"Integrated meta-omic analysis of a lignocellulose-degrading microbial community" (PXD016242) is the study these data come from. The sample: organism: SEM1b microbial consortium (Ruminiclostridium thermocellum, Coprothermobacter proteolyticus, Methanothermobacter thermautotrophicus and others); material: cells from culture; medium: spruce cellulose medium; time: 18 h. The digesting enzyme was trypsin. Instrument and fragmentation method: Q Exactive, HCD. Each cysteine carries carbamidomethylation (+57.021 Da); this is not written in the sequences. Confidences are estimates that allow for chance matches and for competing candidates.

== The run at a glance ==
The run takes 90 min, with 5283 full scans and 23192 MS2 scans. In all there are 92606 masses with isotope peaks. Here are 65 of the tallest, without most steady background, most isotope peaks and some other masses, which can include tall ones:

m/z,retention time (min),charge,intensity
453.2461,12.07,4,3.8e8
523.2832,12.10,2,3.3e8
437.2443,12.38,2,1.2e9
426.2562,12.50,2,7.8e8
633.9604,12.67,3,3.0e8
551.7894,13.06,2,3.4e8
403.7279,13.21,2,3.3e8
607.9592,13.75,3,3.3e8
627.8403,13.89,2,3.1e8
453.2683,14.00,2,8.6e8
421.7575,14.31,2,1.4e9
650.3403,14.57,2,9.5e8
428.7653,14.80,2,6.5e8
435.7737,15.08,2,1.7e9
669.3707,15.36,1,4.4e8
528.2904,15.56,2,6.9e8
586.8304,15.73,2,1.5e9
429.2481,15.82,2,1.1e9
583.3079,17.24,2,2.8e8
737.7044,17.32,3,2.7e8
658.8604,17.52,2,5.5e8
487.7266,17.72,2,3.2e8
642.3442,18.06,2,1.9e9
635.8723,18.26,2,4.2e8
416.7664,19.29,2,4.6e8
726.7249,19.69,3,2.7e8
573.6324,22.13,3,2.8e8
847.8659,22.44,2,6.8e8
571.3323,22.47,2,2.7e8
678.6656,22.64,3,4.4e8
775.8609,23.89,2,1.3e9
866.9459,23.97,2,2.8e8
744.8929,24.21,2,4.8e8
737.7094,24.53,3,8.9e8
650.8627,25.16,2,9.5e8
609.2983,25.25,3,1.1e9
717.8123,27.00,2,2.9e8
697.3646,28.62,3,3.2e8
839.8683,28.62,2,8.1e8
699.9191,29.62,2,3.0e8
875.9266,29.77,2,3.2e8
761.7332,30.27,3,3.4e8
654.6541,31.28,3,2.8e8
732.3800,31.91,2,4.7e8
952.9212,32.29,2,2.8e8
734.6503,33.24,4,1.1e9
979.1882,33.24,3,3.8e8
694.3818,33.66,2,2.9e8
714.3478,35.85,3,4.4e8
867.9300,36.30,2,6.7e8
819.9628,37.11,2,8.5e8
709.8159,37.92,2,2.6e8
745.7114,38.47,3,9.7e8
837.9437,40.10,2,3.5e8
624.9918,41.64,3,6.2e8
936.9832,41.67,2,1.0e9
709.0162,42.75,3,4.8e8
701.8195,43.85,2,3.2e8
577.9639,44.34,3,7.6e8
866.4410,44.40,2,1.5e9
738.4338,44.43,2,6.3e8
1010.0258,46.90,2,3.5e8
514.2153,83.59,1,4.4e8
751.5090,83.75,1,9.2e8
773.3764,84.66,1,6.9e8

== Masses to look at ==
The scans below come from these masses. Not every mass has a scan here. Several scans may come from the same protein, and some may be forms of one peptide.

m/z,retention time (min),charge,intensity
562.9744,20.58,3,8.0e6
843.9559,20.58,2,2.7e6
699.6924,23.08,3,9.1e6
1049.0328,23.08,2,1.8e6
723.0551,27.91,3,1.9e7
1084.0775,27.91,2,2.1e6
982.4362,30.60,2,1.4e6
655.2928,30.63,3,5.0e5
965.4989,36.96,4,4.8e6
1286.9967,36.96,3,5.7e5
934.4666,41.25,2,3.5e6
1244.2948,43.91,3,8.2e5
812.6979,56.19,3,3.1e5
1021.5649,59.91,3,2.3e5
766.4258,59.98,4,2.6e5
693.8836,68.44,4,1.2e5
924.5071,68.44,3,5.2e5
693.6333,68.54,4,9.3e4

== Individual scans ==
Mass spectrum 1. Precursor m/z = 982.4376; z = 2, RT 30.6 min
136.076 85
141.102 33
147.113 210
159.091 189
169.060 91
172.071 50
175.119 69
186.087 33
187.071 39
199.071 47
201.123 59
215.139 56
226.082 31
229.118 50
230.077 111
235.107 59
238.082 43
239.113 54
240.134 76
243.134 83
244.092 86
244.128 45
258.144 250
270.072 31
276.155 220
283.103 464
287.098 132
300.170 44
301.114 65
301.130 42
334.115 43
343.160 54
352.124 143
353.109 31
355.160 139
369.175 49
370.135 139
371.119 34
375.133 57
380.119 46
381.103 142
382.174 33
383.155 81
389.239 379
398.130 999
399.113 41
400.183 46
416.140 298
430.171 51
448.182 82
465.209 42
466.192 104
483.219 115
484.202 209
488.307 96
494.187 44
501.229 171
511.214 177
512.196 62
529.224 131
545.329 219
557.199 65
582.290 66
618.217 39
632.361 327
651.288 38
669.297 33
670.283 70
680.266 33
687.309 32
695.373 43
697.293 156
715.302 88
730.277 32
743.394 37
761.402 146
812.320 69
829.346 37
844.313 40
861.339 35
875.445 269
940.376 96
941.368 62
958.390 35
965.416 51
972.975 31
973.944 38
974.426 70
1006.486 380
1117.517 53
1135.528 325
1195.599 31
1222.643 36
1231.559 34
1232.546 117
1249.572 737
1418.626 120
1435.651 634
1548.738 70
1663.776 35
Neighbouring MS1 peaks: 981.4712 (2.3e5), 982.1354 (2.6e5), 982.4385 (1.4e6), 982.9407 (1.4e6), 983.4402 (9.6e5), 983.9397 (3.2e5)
Labelled peaks: 147.113 -> y1, 276.155 -> y2, 389.239 -> y3, 488.307 -> y4, 545.329 -> y5, 632.361 -> y6, 761.402 -> y7, 875.445 -> y8, 1006.486 -> y9, 1135.528 -> y10, 1249.572 -> y11, 1435.651 -> y12, 1548.738 -> y13, 187.071 -> b2, 301.114 -> b3, 416.140 -> b4, 529.224 -> b5, 715.302 -> b6, 829.346 -> b7, 958.390 -> b8, 258.144 -> y2-H2O, 743.394 -> y7-H2O, 1117.517 -> y10-H2O, 1231.559 -> y11-H2O, 1232.546 -> y11-NH3, 1418.626 -> y12-NH3, 169.060 -> b2-H2O, 283.103 -> b3-H2O, 398.130 -> b4-H2O, 399.113 -> b4-NH3, 511.214 -> b5-H2O, 512.196 -> b5-NH3, 697.293 -> b6-H2O, 812.320 -> b7-NH3, 940.376 -> b8-H2O, 941.368 -> b8-NH3, 501.229 -> a5, 687.309 -> a6, 172.071 -> int GN, 201.123 -> int DL-CO, 215.139 -> int IE-CO, 226.082 -> int NE-H2O, 229.118 -> int DL, 230.077 -> int ND, 243.134 -> int IE, 244.092 -> int NE, 244.128 -> int SGV, 287.098 -> int GND, 300.170 -> int LW, 301.130 -> int WN, 343.160 -> int NDL, 375.133 -> int NEM, 400.183 -> int GNDL, 430.171 -> int WNE, 159.091 -> imm(W)
Proposed peptides:
1. EGNDLWNEMNESGVIEK (confidence 99%)

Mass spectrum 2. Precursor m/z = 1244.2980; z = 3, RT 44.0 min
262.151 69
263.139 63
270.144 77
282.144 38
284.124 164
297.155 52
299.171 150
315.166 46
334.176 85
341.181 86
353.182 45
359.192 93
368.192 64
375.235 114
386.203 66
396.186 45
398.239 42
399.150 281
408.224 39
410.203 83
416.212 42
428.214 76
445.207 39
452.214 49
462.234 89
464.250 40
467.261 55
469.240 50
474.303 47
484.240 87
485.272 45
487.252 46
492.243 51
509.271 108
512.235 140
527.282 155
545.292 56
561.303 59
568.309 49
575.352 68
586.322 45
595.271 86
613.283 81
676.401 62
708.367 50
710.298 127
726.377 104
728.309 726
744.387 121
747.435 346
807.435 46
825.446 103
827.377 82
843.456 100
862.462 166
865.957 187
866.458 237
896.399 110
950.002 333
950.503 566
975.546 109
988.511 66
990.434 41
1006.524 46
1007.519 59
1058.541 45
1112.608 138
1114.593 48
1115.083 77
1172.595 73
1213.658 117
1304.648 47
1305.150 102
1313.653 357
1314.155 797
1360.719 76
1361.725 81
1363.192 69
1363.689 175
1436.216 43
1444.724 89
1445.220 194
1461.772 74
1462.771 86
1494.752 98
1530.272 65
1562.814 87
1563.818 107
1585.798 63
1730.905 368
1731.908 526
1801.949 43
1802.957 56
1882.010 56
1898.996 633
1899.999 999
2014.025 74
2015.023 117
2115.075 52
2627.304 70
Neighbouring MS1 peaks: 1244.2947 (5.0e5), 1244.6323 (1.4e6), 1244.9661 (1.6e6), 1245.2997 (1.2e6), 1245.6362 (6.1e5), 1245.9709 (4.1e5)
Labelled peaks: 262.151 -> y2, 375.235 -> y3, 474.303 -> y4, 575.352 -> y5, 676.401 -> y6, 747.435 -> y7, 862.462 -> y8, 975.546 -> y9, 1112.608 -> y10, 1213.658 -> y11, 1360.719 -> y12, 1461.772 -> y13, 1562.814 -> y14, 1730.905 -> y16, 865.957 -> y16++, 1801.949 -> y17, 1898.996 -> y18, 950.002 -> y18++, 2014.025 -> y19, 1007.519 -> y19++, 2115.075 -> y20, 1114.593 -> y21++, 1313.653 -> y25++, 1363.192 -> y26++, 1444.724 -> y27++, 359.192 -> b4, 545.292 -> b6, 744.387 -> b8, 843.456 -> b9, 1006.524 -> b10, 1304.648 -> y25-H2O++, 1305.150 -> y25-NH3++, 1436.216 -> y27-NH3++, 341.181 -> b4-H2O, 428.214 -> b5-H2O, 527.282 -> b6-H2O, 726.377 -> b8-H2O, 825.446 -> b9-H2O, 988.511 -> b10-H2O, 270.144 -> int PAT, 284.124 -> int PAD, 297.155 -> int SVQ-H2O, 299.171 -> int VQA, 315.166 -> int SVQ, 334.176 -> int AVY, 386.203 -> int SVQA, 398.239 -> int VQAV, 399.150 -> int PADD, 416.212 -> int TSVQ, 462.234 -> int QAVY, 512.235 -> int PADDL, 613.283 -> int PADDLT, 866.458 -> y16++ 13C, 950.503 -> y18++ 13C, 1314.155 -> y25++ 13C, 1361.725 -> y12 13C, 1363.689 -> y26++ 13C, 1445.220 -> y27++ 13C, 1462.771 -> y13 13C, 1563.818 -> y14 13C, 1731.908 -> y16 13C, 1802.957 -> y17 13C, 1899.999 -> y18 13C, 2015.023 -> y19 13C
Proposed peptides:
1. GSITSVQAVYVPADDLTDPAPATTFTHLDATTVLSR (confidence 99%)

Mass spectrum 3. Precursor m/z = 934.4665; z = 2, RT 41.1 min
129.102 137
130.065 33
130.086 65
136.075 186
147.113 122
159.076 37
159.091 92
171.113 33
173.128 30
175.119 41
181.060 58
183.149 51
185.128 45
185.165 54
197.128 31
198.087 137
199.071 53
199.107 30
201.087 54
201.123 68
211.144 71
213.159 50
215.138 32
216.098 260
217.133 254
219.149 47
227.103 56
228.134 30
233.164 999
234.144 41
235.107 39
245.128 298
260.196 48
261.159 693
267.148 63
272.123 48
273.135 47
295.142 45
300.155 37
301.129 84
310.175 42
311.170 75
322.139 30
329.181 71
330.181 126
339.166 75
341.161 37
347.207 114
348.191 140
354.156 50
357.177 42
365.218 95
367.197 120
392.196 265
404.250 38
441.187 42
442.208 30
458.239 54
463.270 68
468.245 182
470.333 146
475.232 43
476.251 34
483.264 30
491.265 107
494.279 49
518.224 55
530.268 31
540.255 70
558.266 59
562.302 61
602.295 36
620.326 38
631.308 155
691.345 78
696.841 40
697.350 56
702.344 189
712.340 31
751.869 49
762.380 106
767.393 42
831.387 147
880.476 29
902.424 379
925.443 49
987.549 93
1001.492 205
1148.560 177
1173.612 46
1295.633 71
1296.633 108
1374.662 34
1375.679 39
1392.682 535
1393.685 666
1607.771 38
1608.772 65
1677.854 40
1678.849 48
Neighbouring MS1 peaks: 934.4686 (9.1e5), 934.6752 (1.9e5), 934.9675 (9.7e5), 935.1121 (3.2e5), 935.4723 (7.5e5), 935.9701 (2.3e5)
Labelled peaks: 147.113 -> y1, 310.175 -> y2, 367.197 -> y3, 468.245 -> y4, 631.308 -> y5, 702.344 -> y6, 831.387 -> y7, 902.424 -> y8, 1001.492 -> y9, 1148.560 -> y10, 1295.633 -> y11, 1392.682 -> y12, 696.841 -> y12++, 1607.771 -> y14, 261.159 -> b2, 348.191 -> b3, 476.251 -> b4, 129.102 -> y1-H2O, 130.086 -> y1-NH3, 1374.662 -> y12-H2O, 751.869 -> y13-H2O++, 330.181 -> b3-H2O, 458.239 -> b4-H2O, 233.164 -> a2, 159.076 -> int TG, 171.113 -> int VA, 173.128 -> int LS-CO, 198.087 -> int SQ-H2O, 201.087 -> int AE, 201.123 -> int LS, 216.098 -> int SQ, 217.133 -> int PF-CO, 235.107 -> int AY, 245.128 -> int PF, 267.148 -> int FF-CO, 272.123 -> int AEA, 295.142 -> int FF, 300.155 -> int VAE, 311.170 -> int LSQ-H2O, 322.139 -> int YTG, 329.181 -> int LSQ, 392.196 -> int PFF, 491.265 -> int PFFV, 562.302 -> int PFFVA, 691.345 -> int PFFVAE, 136.075 -> imm(Y), 1296.633 -> y11 13C, 1393.685 -> y12 13C, 1608.772 -> y14 13C
Proposed peptides:
1. FLSQPFFVAEAYTGYK (confidence 99%)

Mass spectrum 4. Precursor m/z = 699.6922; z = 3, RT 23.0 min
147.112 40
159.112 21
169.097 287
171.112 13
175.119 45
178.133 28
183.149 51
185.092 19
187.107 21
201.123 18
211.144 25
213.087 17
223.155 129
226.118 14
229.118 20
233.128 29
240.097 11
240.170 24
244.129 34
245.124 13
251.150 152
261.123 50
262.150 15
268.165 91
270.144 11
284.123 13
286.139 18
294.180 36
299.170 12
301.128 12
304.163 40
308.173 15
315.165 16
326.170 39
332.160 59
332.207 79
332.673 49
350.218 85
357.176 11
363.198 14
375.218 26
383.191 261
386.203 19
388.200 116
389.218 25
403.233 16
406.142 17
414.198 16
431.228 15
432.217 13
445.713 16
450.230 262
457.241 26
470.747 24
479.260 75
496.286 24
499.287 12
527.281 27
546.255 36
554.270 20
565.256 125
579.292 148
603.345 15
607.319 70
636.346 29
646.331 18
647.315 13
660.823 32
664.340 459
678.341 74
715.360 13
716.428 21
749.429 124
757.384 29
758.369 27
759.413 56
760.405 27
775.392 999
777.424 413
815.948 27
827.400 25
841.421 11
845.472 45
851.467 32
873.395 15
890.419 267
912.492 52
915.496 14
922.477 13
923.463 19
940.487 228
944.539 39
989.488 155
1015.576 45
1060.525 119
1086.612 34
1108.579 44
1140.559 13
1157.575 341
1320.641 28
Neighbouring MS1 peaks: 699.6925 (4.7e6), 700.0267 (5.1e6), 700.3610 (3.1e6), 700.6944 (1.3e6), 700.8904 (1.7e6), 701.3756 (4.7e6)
Labelled peaks: 175.119 -> y1, 262.150 -> y2, 363.198 -> y3, 450.230 -> y4, 565.256 -> y5, 678.341 -> y6, 775.392 -> y7, 388.200 -> y7++, 890.419 -> y8, 445.713 -> y8++, 989.488 -> y9, 1060.525 -> y10, 1157.575 -> y11, 579.292 -> y11++, 1320.641 -> y12, 660.823 -> y12++, 251.150 -> b2, 350.218 -> b3, 479.260 -> b4, 607.319 -> b5, 304.163 -> b5++, 664.340 -> b6, 332.673 -> b6++, 777.424 -> b7, 389.218 -> b7++, 940.487 -> b8, 470.747 -> b8++, 1108.579 -> b10, 245.124 -> y2-NH3, 432.217 -> y4-H2O, 757.384 -> y7-H2O, 758.369 -> y7-NH3, 873.395 -> y8-NH3, 1140.559 -> y11-NH3, 332.207 -> b3-H2O, 646.331 -> b6-H2O, 647.315 -> b6-NH3, 759.413 -> b7-H2O, 922.477 -> b8-H2O, 923.463 -> b8-NH3, 223.155 -> a2, 636.346 -> a6, 749.429 -> a7, 912.492 -> a8, 169.097 -> int PA, 171.112 -> int GI, 183.149 -> int PL-CO, 185.092 -> int DP-CO, 201.123 -> int VE-CO, 211.144 -> int PL, 213.087 -> int DP, 229.118 -> int VE, 233.128 -> int YP-CO, 261.123 -> int YP, 268.165 -> int PAV, 286.139 -> int AVD, 299.170 -> int QGI, 326.170 -> int DPL, 332.160 -> int YPA, 357.176 -> int VEQ, 383.191 -> int PAVD, 414.198 -> int VEQG, 431.228 -> int GIYP
Proposed peptides:
1. HIVEQGIYPAVDPLDSTSR (confidence 99%)

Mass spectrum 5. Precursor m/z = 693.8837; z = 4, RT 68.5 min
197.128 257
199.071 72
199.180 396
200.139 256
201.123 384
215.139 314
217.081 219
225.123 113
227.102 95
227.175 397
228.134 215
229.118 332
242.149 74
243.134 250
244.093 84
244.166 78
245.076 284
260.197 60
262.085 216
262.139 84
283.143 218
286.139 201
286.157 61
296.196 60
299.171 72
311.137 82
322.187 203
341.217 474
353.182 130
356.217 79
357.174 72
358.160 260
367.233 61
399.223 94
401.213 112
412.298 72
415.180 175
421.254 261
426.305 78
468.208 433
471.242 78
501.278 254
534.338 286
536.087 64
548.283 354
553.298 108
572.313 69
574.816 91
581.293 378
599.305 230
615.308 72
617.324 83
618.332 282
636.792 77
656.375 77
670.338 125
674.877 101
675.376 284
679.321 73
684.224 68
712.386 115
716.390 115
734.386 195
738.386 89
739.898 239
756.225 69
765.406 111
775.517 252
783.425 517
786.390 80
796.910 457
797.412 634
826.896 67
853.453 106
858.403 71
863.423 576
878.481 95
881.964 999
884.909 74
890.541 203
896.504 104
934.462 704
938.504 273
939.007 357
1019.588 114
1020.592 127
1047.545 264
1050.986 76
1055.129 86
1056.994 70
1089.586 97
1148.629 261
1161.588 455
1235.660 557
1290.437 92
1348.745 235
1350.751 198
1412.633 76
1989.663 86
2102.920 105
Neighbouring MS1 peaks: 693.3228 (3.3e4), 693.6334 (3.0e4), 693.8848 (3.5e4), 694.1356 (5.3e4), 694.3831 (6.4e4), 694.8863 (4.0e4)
Labelled peaks: 322.187 -> y2, 421.254 -> y3, 534.338 -> y4, 775.517 -> y6, 890.541 -> y7, 1019.588 -> y8, 1148.629 -> y9, 574.816 -> y9++, 1235.660 -> y10, 618.332 -> y10++, 1348.745 -> y11, 674.877 -> y11++, 796.910 -> y13++, 853.453 -> y14++, 881.964 -> y15++, 938.504 -> y16++, 243.134 -> b2, 599.305 -> b5, 712.386 -> b6, 783.425 -> b7, 896.504 -> b8, 225.123 -> b2-H2O, 353.182 -> b3-H2O, 468.208 -> b4-H2O, 581.293 -> b5-H2O, 765.406 -> b7-H2O, 215.139 -> a2, 286.139 -> int GLD, 357.174 -> int LQD, 358.160 -> int LDE, 399.223 -> int LGLD, 415.180 -> int GLDE, 471.242 -> int LDEL, 675.376 -> y11++ 13C, 797.412 -> y13++ 13C, 939.007 -> y16++ 13C, 1020.592 -> y8 13C
Proposed peptides:
1. ELQDIIAILGLDELSEEDKLIVFR selected as M+1 (confidence 99%)

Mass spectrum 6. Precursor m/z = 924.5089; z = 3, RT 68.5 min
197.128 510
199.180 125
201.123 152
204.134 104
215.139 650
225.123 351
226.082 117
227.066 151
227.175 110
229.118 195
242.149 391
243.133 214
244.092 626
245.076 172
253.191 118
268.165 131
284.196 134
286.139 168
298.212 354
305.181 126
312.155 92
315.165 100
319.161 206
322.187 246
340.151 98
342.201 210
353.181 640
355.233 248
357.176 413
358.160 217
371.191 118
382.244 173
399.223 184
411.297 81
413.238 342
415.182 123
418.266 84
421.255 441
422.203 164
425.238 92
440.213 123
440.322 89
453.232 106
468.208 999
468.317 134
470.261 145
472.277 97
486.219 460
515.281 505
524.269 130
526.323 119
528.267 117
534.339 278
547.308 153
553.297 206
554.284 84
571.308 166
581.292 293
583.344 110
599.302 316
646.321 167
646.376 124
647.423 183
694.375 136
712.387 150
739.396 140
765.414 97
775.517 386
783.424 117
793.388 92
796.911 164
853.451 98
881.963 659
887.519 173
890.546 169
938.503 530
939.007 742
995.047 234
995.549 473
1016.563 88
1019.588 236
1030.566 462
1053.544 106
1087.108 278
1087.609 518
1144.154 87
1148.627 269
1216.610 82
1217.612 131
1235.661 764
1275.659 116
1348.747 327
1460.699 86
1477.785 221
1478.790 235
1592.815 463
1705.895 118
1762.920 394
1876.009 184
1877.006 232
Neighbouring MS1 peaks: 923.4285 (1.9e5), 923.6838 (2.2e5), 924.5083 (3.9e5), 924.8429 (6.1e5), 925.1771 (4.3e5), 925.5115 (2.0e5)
Labelled peaks: 322.187 -> y2, 421.255 -> y3, 534.339 -> y4, 647.423 -> y5, 775.517 -> y6, 890.546 -> y7, 1019.588 -> y8, 1148.627 -> y9, 1235.661 -> y10, 1348.747 -> y11, 1477.785 -> y12, 739.396 -> y12++, 1592.815 -> y13, 796.911 -> y13++, 1705.895 -> y14, 853.451 -> y14++, 1762.920 -> y15, 881.963 -> y15++, 1876.009 -> y16, 938.503 -> y16++, 995.047 -> y17++, 1030.566 -> y18++, 1087.108 -> y19++, 243.133 -> b2, 371.191 -> b3, 486.219 -> b4, 599.302 -> b5, 712.387 -> b6, 783.424 -> b7, 225.123 -> b2-H2O, 353.181 -> b3-H2O, 468.208 -> b4-H2O, 581.292 -> b5-H2O, 694.375 -> b6-H2O, 765.414 -> b7-H2O, 215.139 -> a2, 571.308 -> a5, 199.180 -> int II-CO, 201.123 -> int LS, 227.066 -> int DE-H2O, 227.175 -> int II, 229.118 -> int DI, 242.149 -> int LQ, 244.092 -> int QD, 245.076 -> int DE, 284.196 -> int ILG, 286.139 -> int GLD, 298.212 -> int IIA, 340.151 -> int LDE-H2O, 342.201 -> int DII, 355.233 -> int AILG, 357.176 -> int LQD, 358.160 -> int LDE, 399.223 -> int LGLD, 411.297 -> int IIAI, 413.238 -> int DIIA, 415.182 -> int GLDE, 470.261 -> int LQDI, 939.007 -> y16++ 13C, 995.549 -> y17++ 13C, 1087.609 -> y19++ 13C, 1478.790 -> y12 13C, 1877.006 -> y16 13C
Proposed peptides:
1. ELQDIIAILGLDELSEEDKLIVFR (confidence 99%)

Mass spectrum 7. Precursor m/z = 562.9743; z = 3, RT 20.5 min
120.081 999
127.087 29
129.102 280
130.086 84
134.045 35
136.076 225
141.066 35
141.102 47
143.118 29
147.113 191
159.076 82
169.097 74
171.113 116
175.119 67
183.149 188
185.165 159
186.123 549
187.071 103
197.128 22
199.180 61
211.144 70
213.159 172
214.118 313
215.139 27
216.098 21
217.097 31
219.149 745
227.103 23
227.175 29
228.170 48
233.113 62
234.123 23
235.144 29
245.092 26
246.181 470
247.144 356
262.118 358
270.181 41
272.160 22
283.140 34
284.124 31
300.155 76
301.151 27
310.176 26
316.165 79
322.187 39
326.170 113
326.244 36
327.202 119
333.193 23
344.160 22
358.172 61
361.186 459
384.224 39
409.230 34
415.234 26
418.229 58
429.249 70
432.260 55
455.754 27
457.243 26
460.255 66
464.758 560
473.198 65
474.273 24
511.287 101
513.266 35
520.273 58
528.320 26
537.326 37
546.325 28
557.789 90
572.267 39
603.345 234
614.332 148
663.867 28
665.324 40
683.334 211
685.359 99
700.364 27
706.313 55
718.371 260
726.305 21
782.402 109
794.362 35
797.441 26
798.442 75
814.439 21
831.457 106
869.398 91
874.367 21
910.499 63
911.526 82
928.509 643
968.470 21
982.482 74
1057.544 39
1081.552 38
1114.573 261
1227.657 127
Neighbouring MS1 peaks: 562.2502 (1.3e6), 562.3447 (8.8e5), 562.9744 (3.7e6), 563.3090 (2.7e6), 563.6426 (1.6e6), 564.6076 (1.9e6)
Labelled peaks: 147.113 -> y1, 246.181 -> y2, 418.229 -> y4, 546.325 -> y5, 603.345 -> y6, 718.371 -> y7, 831.457 -> y8, 928.509 -> y9, 464.758 -> y9++, 1057.544 -> y10, 1114.573 -> y11, 557.789 -> y11++, 1227.657 -> y12, 614.332 -> y12++, 247.144 -> b2, 361.186 -> b3, 460.255 -> b4, 129.102 -> y1-H2O, 130.086 -> y1-NH3, 228.170 -> y2-H2O, 700.364 -> y7-H2O, 910.499 -> y9-H2O, 455.754 -> y9-H2O++, 520.273 -> y10-H2O++, 344.160 -> b3-NH3, 219.149 -> a2, 333.193 -> a3, 432.260 -> a4, 143.118 -> int LG-CO, 159.076 -> int GE-CO, 171.113 -> int LG, 183.149 -> int PI-CO, 185.165 -> int VL-CO, 186.123 -> int GK, 187.071 -> int GE, 211.144 -> int PI, 213.159 -> int VL, 214.118 -> int NV, 227.103 -> int EP, 234.123 -> int FN-CO, 262.118 -> int FN, 270.181 -> int VLG, 284.124 -> int GEP, 300.155 -> int LGE, 301.151 -> int DGK, 326.170 -> int PID, 327.202 -> int NVL, 358.172 -> int DGKG, 384.224 -> int NVLG, 474.273 -> int FNVL, 511.287 -> int PIDGK, 120.081 -> imm(F)
Proposed peptides:
1. VFNVLGEPIDGKGDVK (confidence 99%)

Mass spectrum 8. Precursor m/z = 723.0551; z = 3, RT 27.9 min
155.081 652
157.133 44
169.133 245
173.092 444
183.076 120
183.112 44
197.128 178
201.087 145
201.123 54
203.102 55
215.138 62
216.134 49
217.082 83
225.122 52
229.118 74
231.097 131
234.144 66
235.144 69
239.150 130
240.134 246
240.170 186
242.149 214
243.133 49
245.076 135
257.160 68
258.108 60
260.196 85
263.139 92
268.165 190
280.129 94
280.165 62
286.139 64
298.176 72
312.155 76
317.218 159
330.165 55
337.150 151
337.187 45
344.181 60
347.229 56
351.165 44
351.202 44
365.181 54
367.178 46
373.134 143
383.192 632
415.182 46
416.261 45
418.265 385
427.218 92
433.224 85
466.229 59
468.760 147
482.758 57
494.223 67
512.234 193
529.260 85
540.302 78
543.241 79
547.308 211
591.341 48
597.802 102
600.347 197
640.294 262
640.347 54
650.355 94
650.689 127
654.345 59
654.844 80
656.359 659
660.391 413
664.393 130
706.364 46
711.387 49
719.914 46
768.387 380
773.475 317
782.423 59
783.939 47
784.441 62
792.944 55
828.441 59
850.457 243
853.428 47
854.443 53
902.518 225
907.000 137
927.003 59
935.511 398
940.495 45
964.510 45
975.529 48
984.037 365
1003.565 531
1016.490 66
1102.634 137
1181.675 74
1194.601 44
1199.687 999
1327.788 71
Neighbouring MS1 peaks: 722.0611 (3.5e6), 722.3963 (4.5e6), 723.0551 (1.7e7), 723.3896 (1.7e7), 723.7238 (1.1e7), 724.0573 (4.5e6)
Labelled peaks: 260.196 -> y2, 317.218 -> y3, 418.265 -> y4, 547.308 -> y5, 660.391 -> y6, 773.475 -> y7, 902.518 -> y8, 1003.565 -> y9, 1102.634 -> y10, 1199.687 -> y11, 600.347 -> y11++, 1327.788 -> y12, 664.393 -> y12++, 792.944 -> y14++, 850.457 -> y15++, 907.000 -> y16++, 935.511 -> y17++, 984.037 -> y18++, 656.359 -> y18+++, 201.087 -> b2, 201.123 -> y4-NH3++, 1181.675 -> y11-H2O, 591.341 -> y11-H2O++, 719.914 -> y13-NH3++, 783.939 -> y14-H2O++, 927.003 -> y17-NH3++, 975.529 -> y18-NH3++, 183.076 -> b2-H2O, 280.129 -> b3-H2O, 337.150 -> b4-H2O, 173.092 -> a2, 155.081 -> int PG, 169.133 -> int PV-CO, 197.128 -> int PV, 203.102 -> int TE-CO, 215.138 -> int EI-CO, 217.082 -> int DE-CO, 225.122 -> int EI-H2O, 229.118 -> int LD, 231.097 -> int TE, 243.133 -> int EI, 245.076 -> int DE, 257.160 -> int QK, 258.108 -> int EQ, 268.165 -> int PGL, 280.165 -> int PVT-H2O, 286.139 -> int GLD, 298.176 -> int PVT, 312.155 -> int VTE-H2O, 330.165 -> int VTE, 344.181 -> int TEI, 373.134 -> int DEQ, 383.192 -> int PGLD, 415.182 -> int GLDE, 427.218 -> int PVTE, 512.234 -> int PGLDE, 540.302 -> int PVTEI, 640.294 -> int PGLDEQ, 784.441 -> y14-H2O++ 13C
Proposed peptides:
1. EAPGLDEQKPVTEILETGIK (confidence 99%)

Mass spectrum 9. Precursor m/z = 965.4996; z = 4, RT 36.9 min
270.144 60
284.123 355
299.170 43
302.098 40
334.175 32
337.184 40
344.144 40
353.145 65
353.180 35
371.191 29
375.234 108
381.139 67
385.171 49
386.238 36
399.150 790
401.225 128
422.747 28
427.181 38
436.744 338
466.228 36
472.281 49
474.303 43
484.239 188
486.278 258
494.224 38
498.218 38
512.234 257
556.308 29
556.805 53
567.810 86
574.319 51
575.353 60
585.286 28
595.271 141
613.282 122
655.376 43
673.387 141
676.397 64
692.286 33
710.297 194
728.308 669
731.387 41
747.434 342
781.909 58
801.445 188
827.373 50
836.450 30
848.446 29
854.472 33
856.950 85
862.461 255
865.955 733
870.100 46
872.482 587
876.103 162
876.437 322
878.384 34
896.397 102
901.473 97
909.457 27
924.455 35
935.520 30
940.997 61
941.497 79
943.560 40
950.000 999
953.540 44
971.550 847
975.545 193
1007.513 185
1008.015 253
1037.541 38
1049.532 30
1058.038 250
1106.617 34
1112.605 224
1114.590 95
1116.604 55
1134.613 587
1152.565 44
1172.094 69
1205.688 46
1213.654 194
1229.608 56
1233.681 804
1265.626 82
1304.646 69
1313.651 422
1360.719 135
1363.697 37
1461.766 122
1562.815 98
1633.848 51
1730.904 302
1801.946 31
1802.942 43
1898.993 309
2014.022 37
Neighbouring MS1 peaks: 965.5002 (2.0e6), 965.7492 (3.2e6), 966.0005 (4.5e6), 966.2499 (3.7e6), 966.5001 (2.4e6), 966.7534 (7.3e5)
Against scan 2, this peptide measures about 128.10 Da heavier. The peaks in common include scan 2's y16++, y17, y18, y18++, y19, y19++, y21++ and y25++. Shifted by that mass: that scan's b6 to 673.387 (b7 here), b8 to 872.482 (b9 here), b9 to 971.550 (b10 here), b10 to 1134.613 (b11 here).
Labelled peaks: 375.234 -> y3, 474.303 -> y4, 575.353 -> y5, 676.397 -> y6, 747.434 -> y7, 862.461 -> y8, 975.545 -> y9, 1112.605 -> y10, 556.805 -> y10++, 1213.654 -> y11, 1360.719 -> y12, 1461.766 -> y13, 731.387 -> y13++, 1562.815 -> y14, 781.909 -> y14++, 1633.848 -> y15, 1730.904 -> y16, 865.955 -> y16++, 1801.946 -> y17, 901.473 -> y17++, 1898.993 -> y18, 950.000 -> y18++, 2014.022 -> y19, 1007.513 -> y19++, 1058.038 -> y20++, 1114.590 -> y21++, 1172.094 -> y22++, 1229.608 -> y23++, 1313.651 -> y25++, 876.103 -> y25+++, 386.238 -> b4, 574.319 -> b6, 673.387 -> b7, 801.445 -> b8, 401.225 -> b8++, 872.482 -> b9, 436.744 -> b9++, 971.550 -> b10, 486.278 -> b10++, 1134.613 -> b11, 567.810 -> b11++, 1233.681 -> b12, 856.950 -> y16-H2O++, 940.997 -> y18-H2O++, 1049.532 -> y20-NH3++, 1304.646 -> y25-H2O++, 556.308 -> b6-H2O, 655.376 -> b7-H2O, 854.472 -> b9-H2O, 953.540 -> b10-H2O, 1116.604 -> b11-H2O, 943.560 -> a10, 1106.617 -> a11, 1205.688 -> a12, 270.144 -> int PAT, 284.123 -> int PAD, 299.170 -> int VQA, 302.098 -> int ADD, 334.175 -> int AVY, 337.184 -> int PAPA, 344.144 -> int DDL, 371.191 -> int PATT, 385.171 -> int TDPA, 399.150 -> int PADD, 512.234 -> int PADDL, 613.282 -> int PADDLT, 876.437 -> y25+++ 13C, 941.497 -> y18-H2O++ 13C, 1008.015 -> y19++ 13C, 1802.942 -> y17 13C
Proposed peptides:
1. KGSITSVQAVYVPADDLTDPAPATTFTHLDATTVLSR (confidence 99%)

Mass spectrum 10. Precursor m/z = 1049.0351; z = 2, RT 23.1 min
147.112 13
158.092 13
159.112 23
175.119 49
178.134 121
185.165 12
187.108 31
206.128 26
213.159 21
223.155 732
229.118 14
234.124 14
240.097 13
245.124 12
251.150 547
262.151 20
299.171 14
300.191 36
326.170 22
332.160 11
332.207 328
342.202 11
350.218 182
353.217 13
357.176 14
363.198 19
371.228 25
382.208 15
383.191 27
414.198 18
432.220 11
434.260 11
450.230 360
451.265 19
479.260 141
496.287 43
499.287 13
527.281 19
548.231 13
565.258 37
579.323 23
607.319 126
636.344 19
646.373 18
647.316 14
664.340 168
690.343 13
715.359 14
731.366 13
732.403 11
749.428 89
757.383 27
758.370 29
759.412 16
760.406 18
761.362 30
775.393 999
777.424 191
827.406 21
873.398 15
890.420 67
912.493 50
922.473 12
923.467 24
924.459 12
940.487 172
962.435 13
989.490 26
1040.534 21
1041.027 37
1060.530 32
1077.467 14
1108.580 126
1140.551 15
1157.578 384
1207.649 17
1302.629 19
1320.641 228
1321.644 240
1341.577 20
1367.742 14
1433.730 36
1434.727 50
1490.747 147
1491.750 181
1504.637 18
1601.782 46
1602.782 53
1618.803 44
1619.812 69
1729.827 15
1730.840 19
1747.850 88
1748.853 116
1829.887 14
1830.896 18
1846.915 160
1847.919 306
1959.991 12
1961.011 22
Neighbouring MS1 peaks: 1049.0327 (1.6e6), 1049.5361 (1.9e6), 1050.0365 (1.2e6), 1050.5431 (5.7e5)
Same neutral mass as scan 4, in a different charge state and at about the same time. Shared peaks include that scan's y4, y5, y7, y8, y9, y10, y11 and y12.
Labelled peaks: 175.119 -> y1, 262.151 -> y2, 363.198 -> y3, 450.230 -> y4, 565.258 -> y5, 775.393 -> y7, 890.420 -> y8, 989.490 -> y9, 1060.530 -> y10, 1157.578 -> y11, 1320.641 -> y12, 1433.730 -> y13, 1490.747 -> y14, 1618.803 -> y15, 1747.850 -> y16, 1846.915 -> y17, 1959.991 -> y18, 251.150 -> b2, 350.218 -> b3, 479.260 -> b4, 607.319 -> b5, 664.340 -> b6, 777.424 -> b7, 940.487 -> b8, 1108.580 -> b10, 1207.649 -> b11, 158.092 -> y1-NH3, 245.124 -> y2-NH3, 432.220 -> y4-H2O, 548.231 -> y5-NH3, 757.383 -> y7-H2O, 758.370 -> y7-NH3, 873.398 -> y8-NH3, 1140.551 -> y11-NH3, 1302.629 -> y12-H2O, 1601.782 -> y15-NH3, 1729.827 -> y16-H2O, 1829.887 -> y17-NH3, 332.207 -> b3-H2O, 647.316 -> b6-NH3, 759.412 -> b7-H2O, 922.473 -> b8-H2O, 923.467 -> b8-NH3, 223.155 -> a2, 451.265 -> a4, 579.323 -> a5, 636.344 -> a6, 749.428 -> a7, 912.493 -> a8, 185.165 -> int IV-CO, 213.159 -> int IV, 229.118 -> int VE, 299.171 -> int QGI, 326.170 -> int DPL, 332.160 -> int YPA, 342.202 -> int IVE, 357.176 -> int VEQ, 383.191 -> int PAVD, 414.198 -> int VEQG, 1321.644 -> y12 13C, 1434.727 -> y13 13C, 1491.750 -> y14 13C, 1602.782 -> y15-NH3 13C, 1619.812 -> y15 13C, 1730.840 -> y16-H2O 13C, 1748.853 -> y16 13C, 1830.896 -> y17-NH3 13C, 1847.919 -> y17 13C, 1961.011 -> y18 13C
Proposed peptides:
1. HIVEQGIYPAVDPLDSTSR (confidence 99%)

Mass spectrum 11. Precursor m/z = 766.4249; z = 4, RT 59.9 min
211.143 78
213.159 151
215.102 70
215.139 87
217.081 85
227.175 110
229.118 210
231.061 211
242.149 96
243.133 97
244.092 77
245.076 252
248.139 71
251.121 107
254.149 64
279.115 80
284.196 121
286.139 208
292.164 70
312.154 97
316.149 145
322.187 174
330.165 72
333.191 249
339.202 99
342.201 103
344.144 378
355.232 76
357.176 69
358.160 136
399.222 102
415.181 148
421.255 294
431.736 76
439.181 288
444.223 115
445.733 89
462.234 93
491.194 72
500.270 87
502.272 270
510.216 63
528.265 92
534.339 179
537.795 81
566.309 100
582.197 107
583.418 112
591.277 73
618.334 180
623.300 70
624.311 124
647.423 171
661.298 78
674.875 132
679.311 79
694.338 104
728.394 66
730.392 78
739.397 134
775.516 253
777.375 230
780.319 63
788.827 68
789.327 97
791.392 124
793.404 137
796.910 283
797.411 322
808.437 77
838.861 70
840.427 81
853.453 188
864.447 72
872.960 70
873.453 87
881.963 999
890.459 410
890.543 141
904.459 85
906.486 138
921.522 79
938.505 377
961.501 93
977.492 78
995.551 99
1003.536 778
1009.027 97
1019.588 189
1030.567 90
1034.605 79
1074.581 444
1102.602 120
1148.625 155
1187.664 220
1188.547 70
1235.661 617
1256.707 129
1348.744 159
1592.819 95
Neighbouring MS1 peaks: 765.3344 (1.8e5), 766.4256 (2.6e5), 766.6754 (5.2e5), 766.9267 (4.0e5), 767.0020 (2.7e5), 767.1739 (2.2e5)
Compared with scan 6, the neutral mass is about 291.17 Da heavier. Shared peaks include that scan's y11, y12++, y13, y13++, y14++, y15++, y16++ and y18++. Shifted by that mass: scan 6's b4 to 777.375 (b6 here), b5 to 890.459 (b7 here), b6 to 1003.536 (b8 here), b7 to 1074.581 (b9 here).
Labelled peaks: 322.187 -> y2, 421.255 -> y3, 534.339 -> y4, 647.423 -> y5, 775.516 -> y6, 890.543 -> y7, 1019.588 -> y8, 1148.625 -> y9, 1235.661 -> y10, 618.334 -> y10++, 1348.744 -> y11, 674.875 -> y11++, 739.397 -> y12++, 1592.819 -> y13, 796.910 -> y13++, 853.453 -> y14++, 881.963 -> y15++, 938.505 -> y16++, 1030.567 -> y18++, 292.164 -> b2, 777.375 -> b6, 890.459 -> b7, 445.733 -> b7++, 1003.536 -> b8, 502.272 -> b8++, 1074.581 -> b9, 537.795 -> b9++, 1187.664 -> b10, 566.309 -> y9-NH3++, 730.392 -> y12-H2O++, 872.960 -> y15-H2O++, 873.453 -> y15-NH3++, 213.159 -> int IV, 215.139 -> int EL-CO, 217.081 -> int SE, 227.175 -> int II, 229.118 -> int DI, 242.149 -> int LQ, 243.133 -> int EL, 244.092 -> int QD, 245.076 -> int DE, 284.196 -> int ILG, 286.139 -> int GLD, 312.154 -> int ELS-H2O, 330.165 -> int ELS, 342.201 -> int DII, 355.232 -> int AILG, 357.176 -> int LQD, 358.160 -> int LDE, 399.222 -> int LGLD, 415.181 -> int GLDE, 797.411 -> y13++ 13C
Proposed peptides:
1. YKELQDIIAILGLDELSEEDKLIVFR (confidence 99%)

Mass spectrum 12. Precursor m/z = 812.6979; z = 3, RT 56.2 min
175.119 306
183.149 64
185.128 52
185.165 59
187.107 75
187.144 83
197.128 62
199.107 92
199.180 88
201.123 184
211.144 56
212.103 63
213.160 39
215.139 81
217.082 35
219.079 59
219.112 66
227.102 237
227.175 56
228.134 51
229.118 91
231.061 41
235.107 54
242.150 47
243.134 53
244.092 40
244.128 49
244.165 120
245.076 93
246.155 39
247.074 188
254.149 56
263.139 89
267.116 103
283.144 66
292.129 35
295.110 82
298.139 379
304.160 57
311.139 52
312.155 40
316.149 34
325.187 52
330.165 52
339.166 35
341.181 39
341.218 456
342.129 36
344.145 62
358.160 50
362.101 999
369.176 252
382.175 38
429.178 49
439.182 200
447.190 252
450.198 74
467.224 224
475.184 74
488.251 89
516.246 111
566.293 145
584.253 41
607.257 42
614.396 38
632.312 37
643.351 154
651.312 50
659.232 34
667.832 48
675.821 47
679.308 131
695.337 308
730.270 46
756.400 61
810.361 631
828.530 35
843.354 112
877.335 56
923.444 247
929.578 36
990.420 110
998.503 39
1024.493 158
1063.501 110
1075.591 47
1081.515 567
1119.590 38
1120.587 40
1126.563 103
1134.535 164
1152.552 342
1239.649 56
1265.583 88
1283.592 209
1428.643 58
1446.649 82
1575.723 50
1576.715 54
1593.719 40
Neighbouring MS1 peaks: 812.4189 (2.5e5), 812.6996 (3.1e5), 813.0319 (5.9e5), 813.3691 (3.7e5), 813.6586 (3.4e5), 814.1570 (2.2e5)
Labelled peaks: 175.119 -> y1, 304.160 -> y2, 467.224 -> y3, 566.293 -> y4, 695.337 -> y5, 810.361 -> y6, 923.444 -> y7, 1024.493 -> y8, 1081.515 -> y9, 1152.552 -> y10, 1283.592 -> y11, 1446.649 -> y12, 1593.719 -> y13, 247.074 -> b2, 362.101 -> b3, 475.184 -> b4, 843.354 -> b8, 990.420 -> b9, 450.198 -> y3-NH3, 339.166 -> y5-H2O++, 1063.501 -> y9-H2O, 1134.535 -> y10-H2O, 1265.583 -> y11-H2O, 1428.643 -> y12-H2O, 1575.723 -> y13-H2O, 219.079 -> a2, 447.190 -> a4, 183.149 -> int IP-CO, 187.144 -> int TI-CO, 197.128 -> int TI-H2O, 199.107 -> int PE-CO, 201.123 -> int DI-CO, 211.144 -> int IP, 215.139 -> int TI, 217.082 -> int DE-CO, 219.112 -> int AF, 227.102 -> int PE, 229.118 -> int DI, 231.061 -> int DD, 245.076 -> int DE, 263.139 -> int VY, 267.116 -> int YM-CO, 283.144 -> int FY-CO, 295.110 -> int YM, 298.139 -> int PEA, 311.139 -> int FY, 312.155 -> int TID-H2O, 330.165 -> int TID, 344.145 -> int DDI, 358.160 -> int IDE, 369.176 -> int PEAA, 382.175 -> int AFY, 516.246 -> int PEAAF, 679.308 -> int PEAAFY, 1576.715 -> y13-H2O 13C
Proposed peptides:
1. MDDIPEAAFYMAGTIDEVYER (confidence 99%)

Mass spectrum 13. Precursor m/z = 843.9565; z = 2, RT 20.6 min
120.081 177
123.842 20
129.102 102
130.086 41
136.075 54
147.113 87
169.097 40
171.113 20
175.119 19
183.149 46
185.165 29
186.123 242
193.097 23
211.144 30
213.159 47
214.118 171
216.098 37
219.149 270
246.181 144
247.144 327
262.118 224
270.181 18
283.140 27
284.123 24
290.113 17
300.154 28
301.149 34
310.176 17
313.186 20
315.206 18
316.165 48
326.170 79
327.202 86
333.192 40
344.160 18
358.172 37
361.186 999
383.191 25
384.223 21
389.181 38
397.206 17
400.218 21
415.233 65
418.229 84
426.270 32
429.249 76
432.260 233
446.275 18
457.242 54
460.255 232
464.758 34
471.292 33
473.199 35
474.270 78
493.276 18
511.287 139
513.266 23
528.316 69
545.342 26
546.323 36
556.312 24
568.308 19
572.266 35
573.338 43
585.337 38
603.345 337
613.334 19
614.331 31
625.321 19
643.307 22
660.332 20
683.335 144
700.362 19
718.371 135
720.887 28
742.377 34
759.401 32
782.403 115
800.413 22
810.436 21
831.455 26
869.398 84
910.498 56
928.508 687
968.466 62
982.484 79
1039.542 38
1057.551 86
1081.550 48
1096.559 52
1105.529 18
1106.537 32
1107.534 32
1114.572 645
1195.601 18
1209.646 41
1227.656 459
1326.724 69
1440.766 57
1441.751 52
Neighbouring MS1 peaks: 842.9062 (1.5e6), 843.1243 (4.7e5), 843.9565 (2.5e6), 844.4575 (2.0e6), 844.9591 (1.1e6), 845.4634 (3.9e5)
Same neutral mass as scan 7, in a different charge state and at about the same time. Shared peaks include that scan's y7, y8, y9, y9++, y10, y11, y12 and y12++.
Labelled peaks: 147.113 -> y1, 246.181 -> y2, 418.229 -> y4, 546.323 -> y5, 603.345 -> y6, 718.371 -> y7, 831.455 -> y8, 928.508 -> y9, 464.758 -> y9++, 1057.551 -> y10, 1114.572 -> y11, 1227.656 -> y12, 614.331 -> y12++, 1440.766 -> y14, 720.887 -> y14++, 247.144 -> b2, 361.186 -> b3, 460.255 -> b4, 573.338 -> b5, 759.401 -> b7, 129.102 -> y1-H2O, 130.086 -> y1-NH3, 400.218 -> y4-H2O, 528.316 -> y5-H2O, 585.337 -> y6-H2O, 700.362 -> y7-H2O, 910.498 -> y9-H2O, 1039.542 -> y10-H2O, 1096.559 -> y11-H2O, 1209.646 -> y12-H2O, 344.160 -> b3-NH3, 556.312 -> b5-NH3, 613.334 -> b6-NH3, 742.377 -> b7-NH3, 219.149 -> a2, 333.192 -> a3, 432.260 -> a4, 545.342 -> a5, 171.113 -> int LG, 183.149 -> int PI-CO, 185.165 -> int VL-CO, 186.123 -> int GK, 211.144 -> int PI, 213.159 -> int VL, 214.118 -> int NV, 262.118 -> int FN, 270.181 -> int VLG, 284.123 -> int GEP, 300.154 -> int LGE, 301.149 -> int DGK, 326.170 -> int PID, 327.202 -> int NVL, 358.172 -> int DGKG, 383.191 -> int PIDG, 384.223 -> int NVLG, 397.206 -> int LGEP, 474.270 -> int FNVL, 511.287 -> int PIDGK, 568.308 -> int PIDGKG, 120.081 -> imm(F)
Proposed peptides:
1. VFNVLGEPIDGKGDVK (confidence 99%)

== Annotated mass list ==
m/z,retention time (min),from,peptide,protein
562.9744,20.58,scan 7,VFNVLGEPIDGKGDVK,atpD
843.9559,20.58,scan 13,VFNVLGEPIDGKGDVK,atpD
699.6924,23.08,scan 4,HIVEQGIYPAVDPLDSTSR,atpD
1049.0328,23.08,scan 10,HIVEQGIYPAVDPLDSTSR,atpD
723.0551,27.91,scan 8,EAPGLDEQKPVTEILETGIK,atpD
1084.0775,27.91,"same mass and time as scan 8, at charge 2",EAPGLDEQKPVTEILETGIK,atpD
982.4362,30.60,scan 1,EGNDLWNEMNESGVIEK,atpD
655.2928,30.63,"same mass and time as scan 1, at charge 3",EGNDLWNEMNESGVIEK,atpD
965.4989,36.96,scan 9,KGSITSVQAVYVPADDLTDPAPATTFTHLDATTVLSR,atpD
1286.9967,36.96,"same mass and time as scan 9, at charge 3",KGSITSVQAVYVPADDLTDPAPATTFTHLDATTVLSR,atpD
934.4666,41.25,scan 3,FLSQPFFVAEAYTGYK,atpD
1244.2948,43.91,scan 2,GSITSVQAVYVPADDLTDPAPATTFTHLDATTVLSR,atpD
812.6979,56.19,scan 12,MDDIPEAAFYMAGTIDEVYER,atpD
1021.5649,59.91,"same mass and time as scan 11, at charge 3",YKELQDIIAILGLDELSEEDKLIVFR,atpD
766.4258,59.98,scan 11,YKELQDIIAILGLDELSEEDKLIVFR,atpD
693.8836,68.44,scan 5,ELQDIIAILGLDELSEEDKLIVFR selected as M+1,atpD
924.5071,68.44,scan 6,ELQDIIAILGLDELSEEDKLIVFR,atpD
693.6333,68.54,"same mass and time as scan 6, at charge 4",ELQDIIAILGLDELSEEDKLIVFR,atpD

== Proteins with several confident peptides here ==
- Scans 1, 2, 3, 4, 5, 6, 7, 8, 9, 10, 11, 12 and 13: 10 peptides of ATP synthase subunit beta (atpD, A3DIM9, Acetivibrio thermocellus). These scans cover residues 91-106, 116-135, 189-205, 292-347, 372-397, 404-419 and 440-460 of its 464 residues.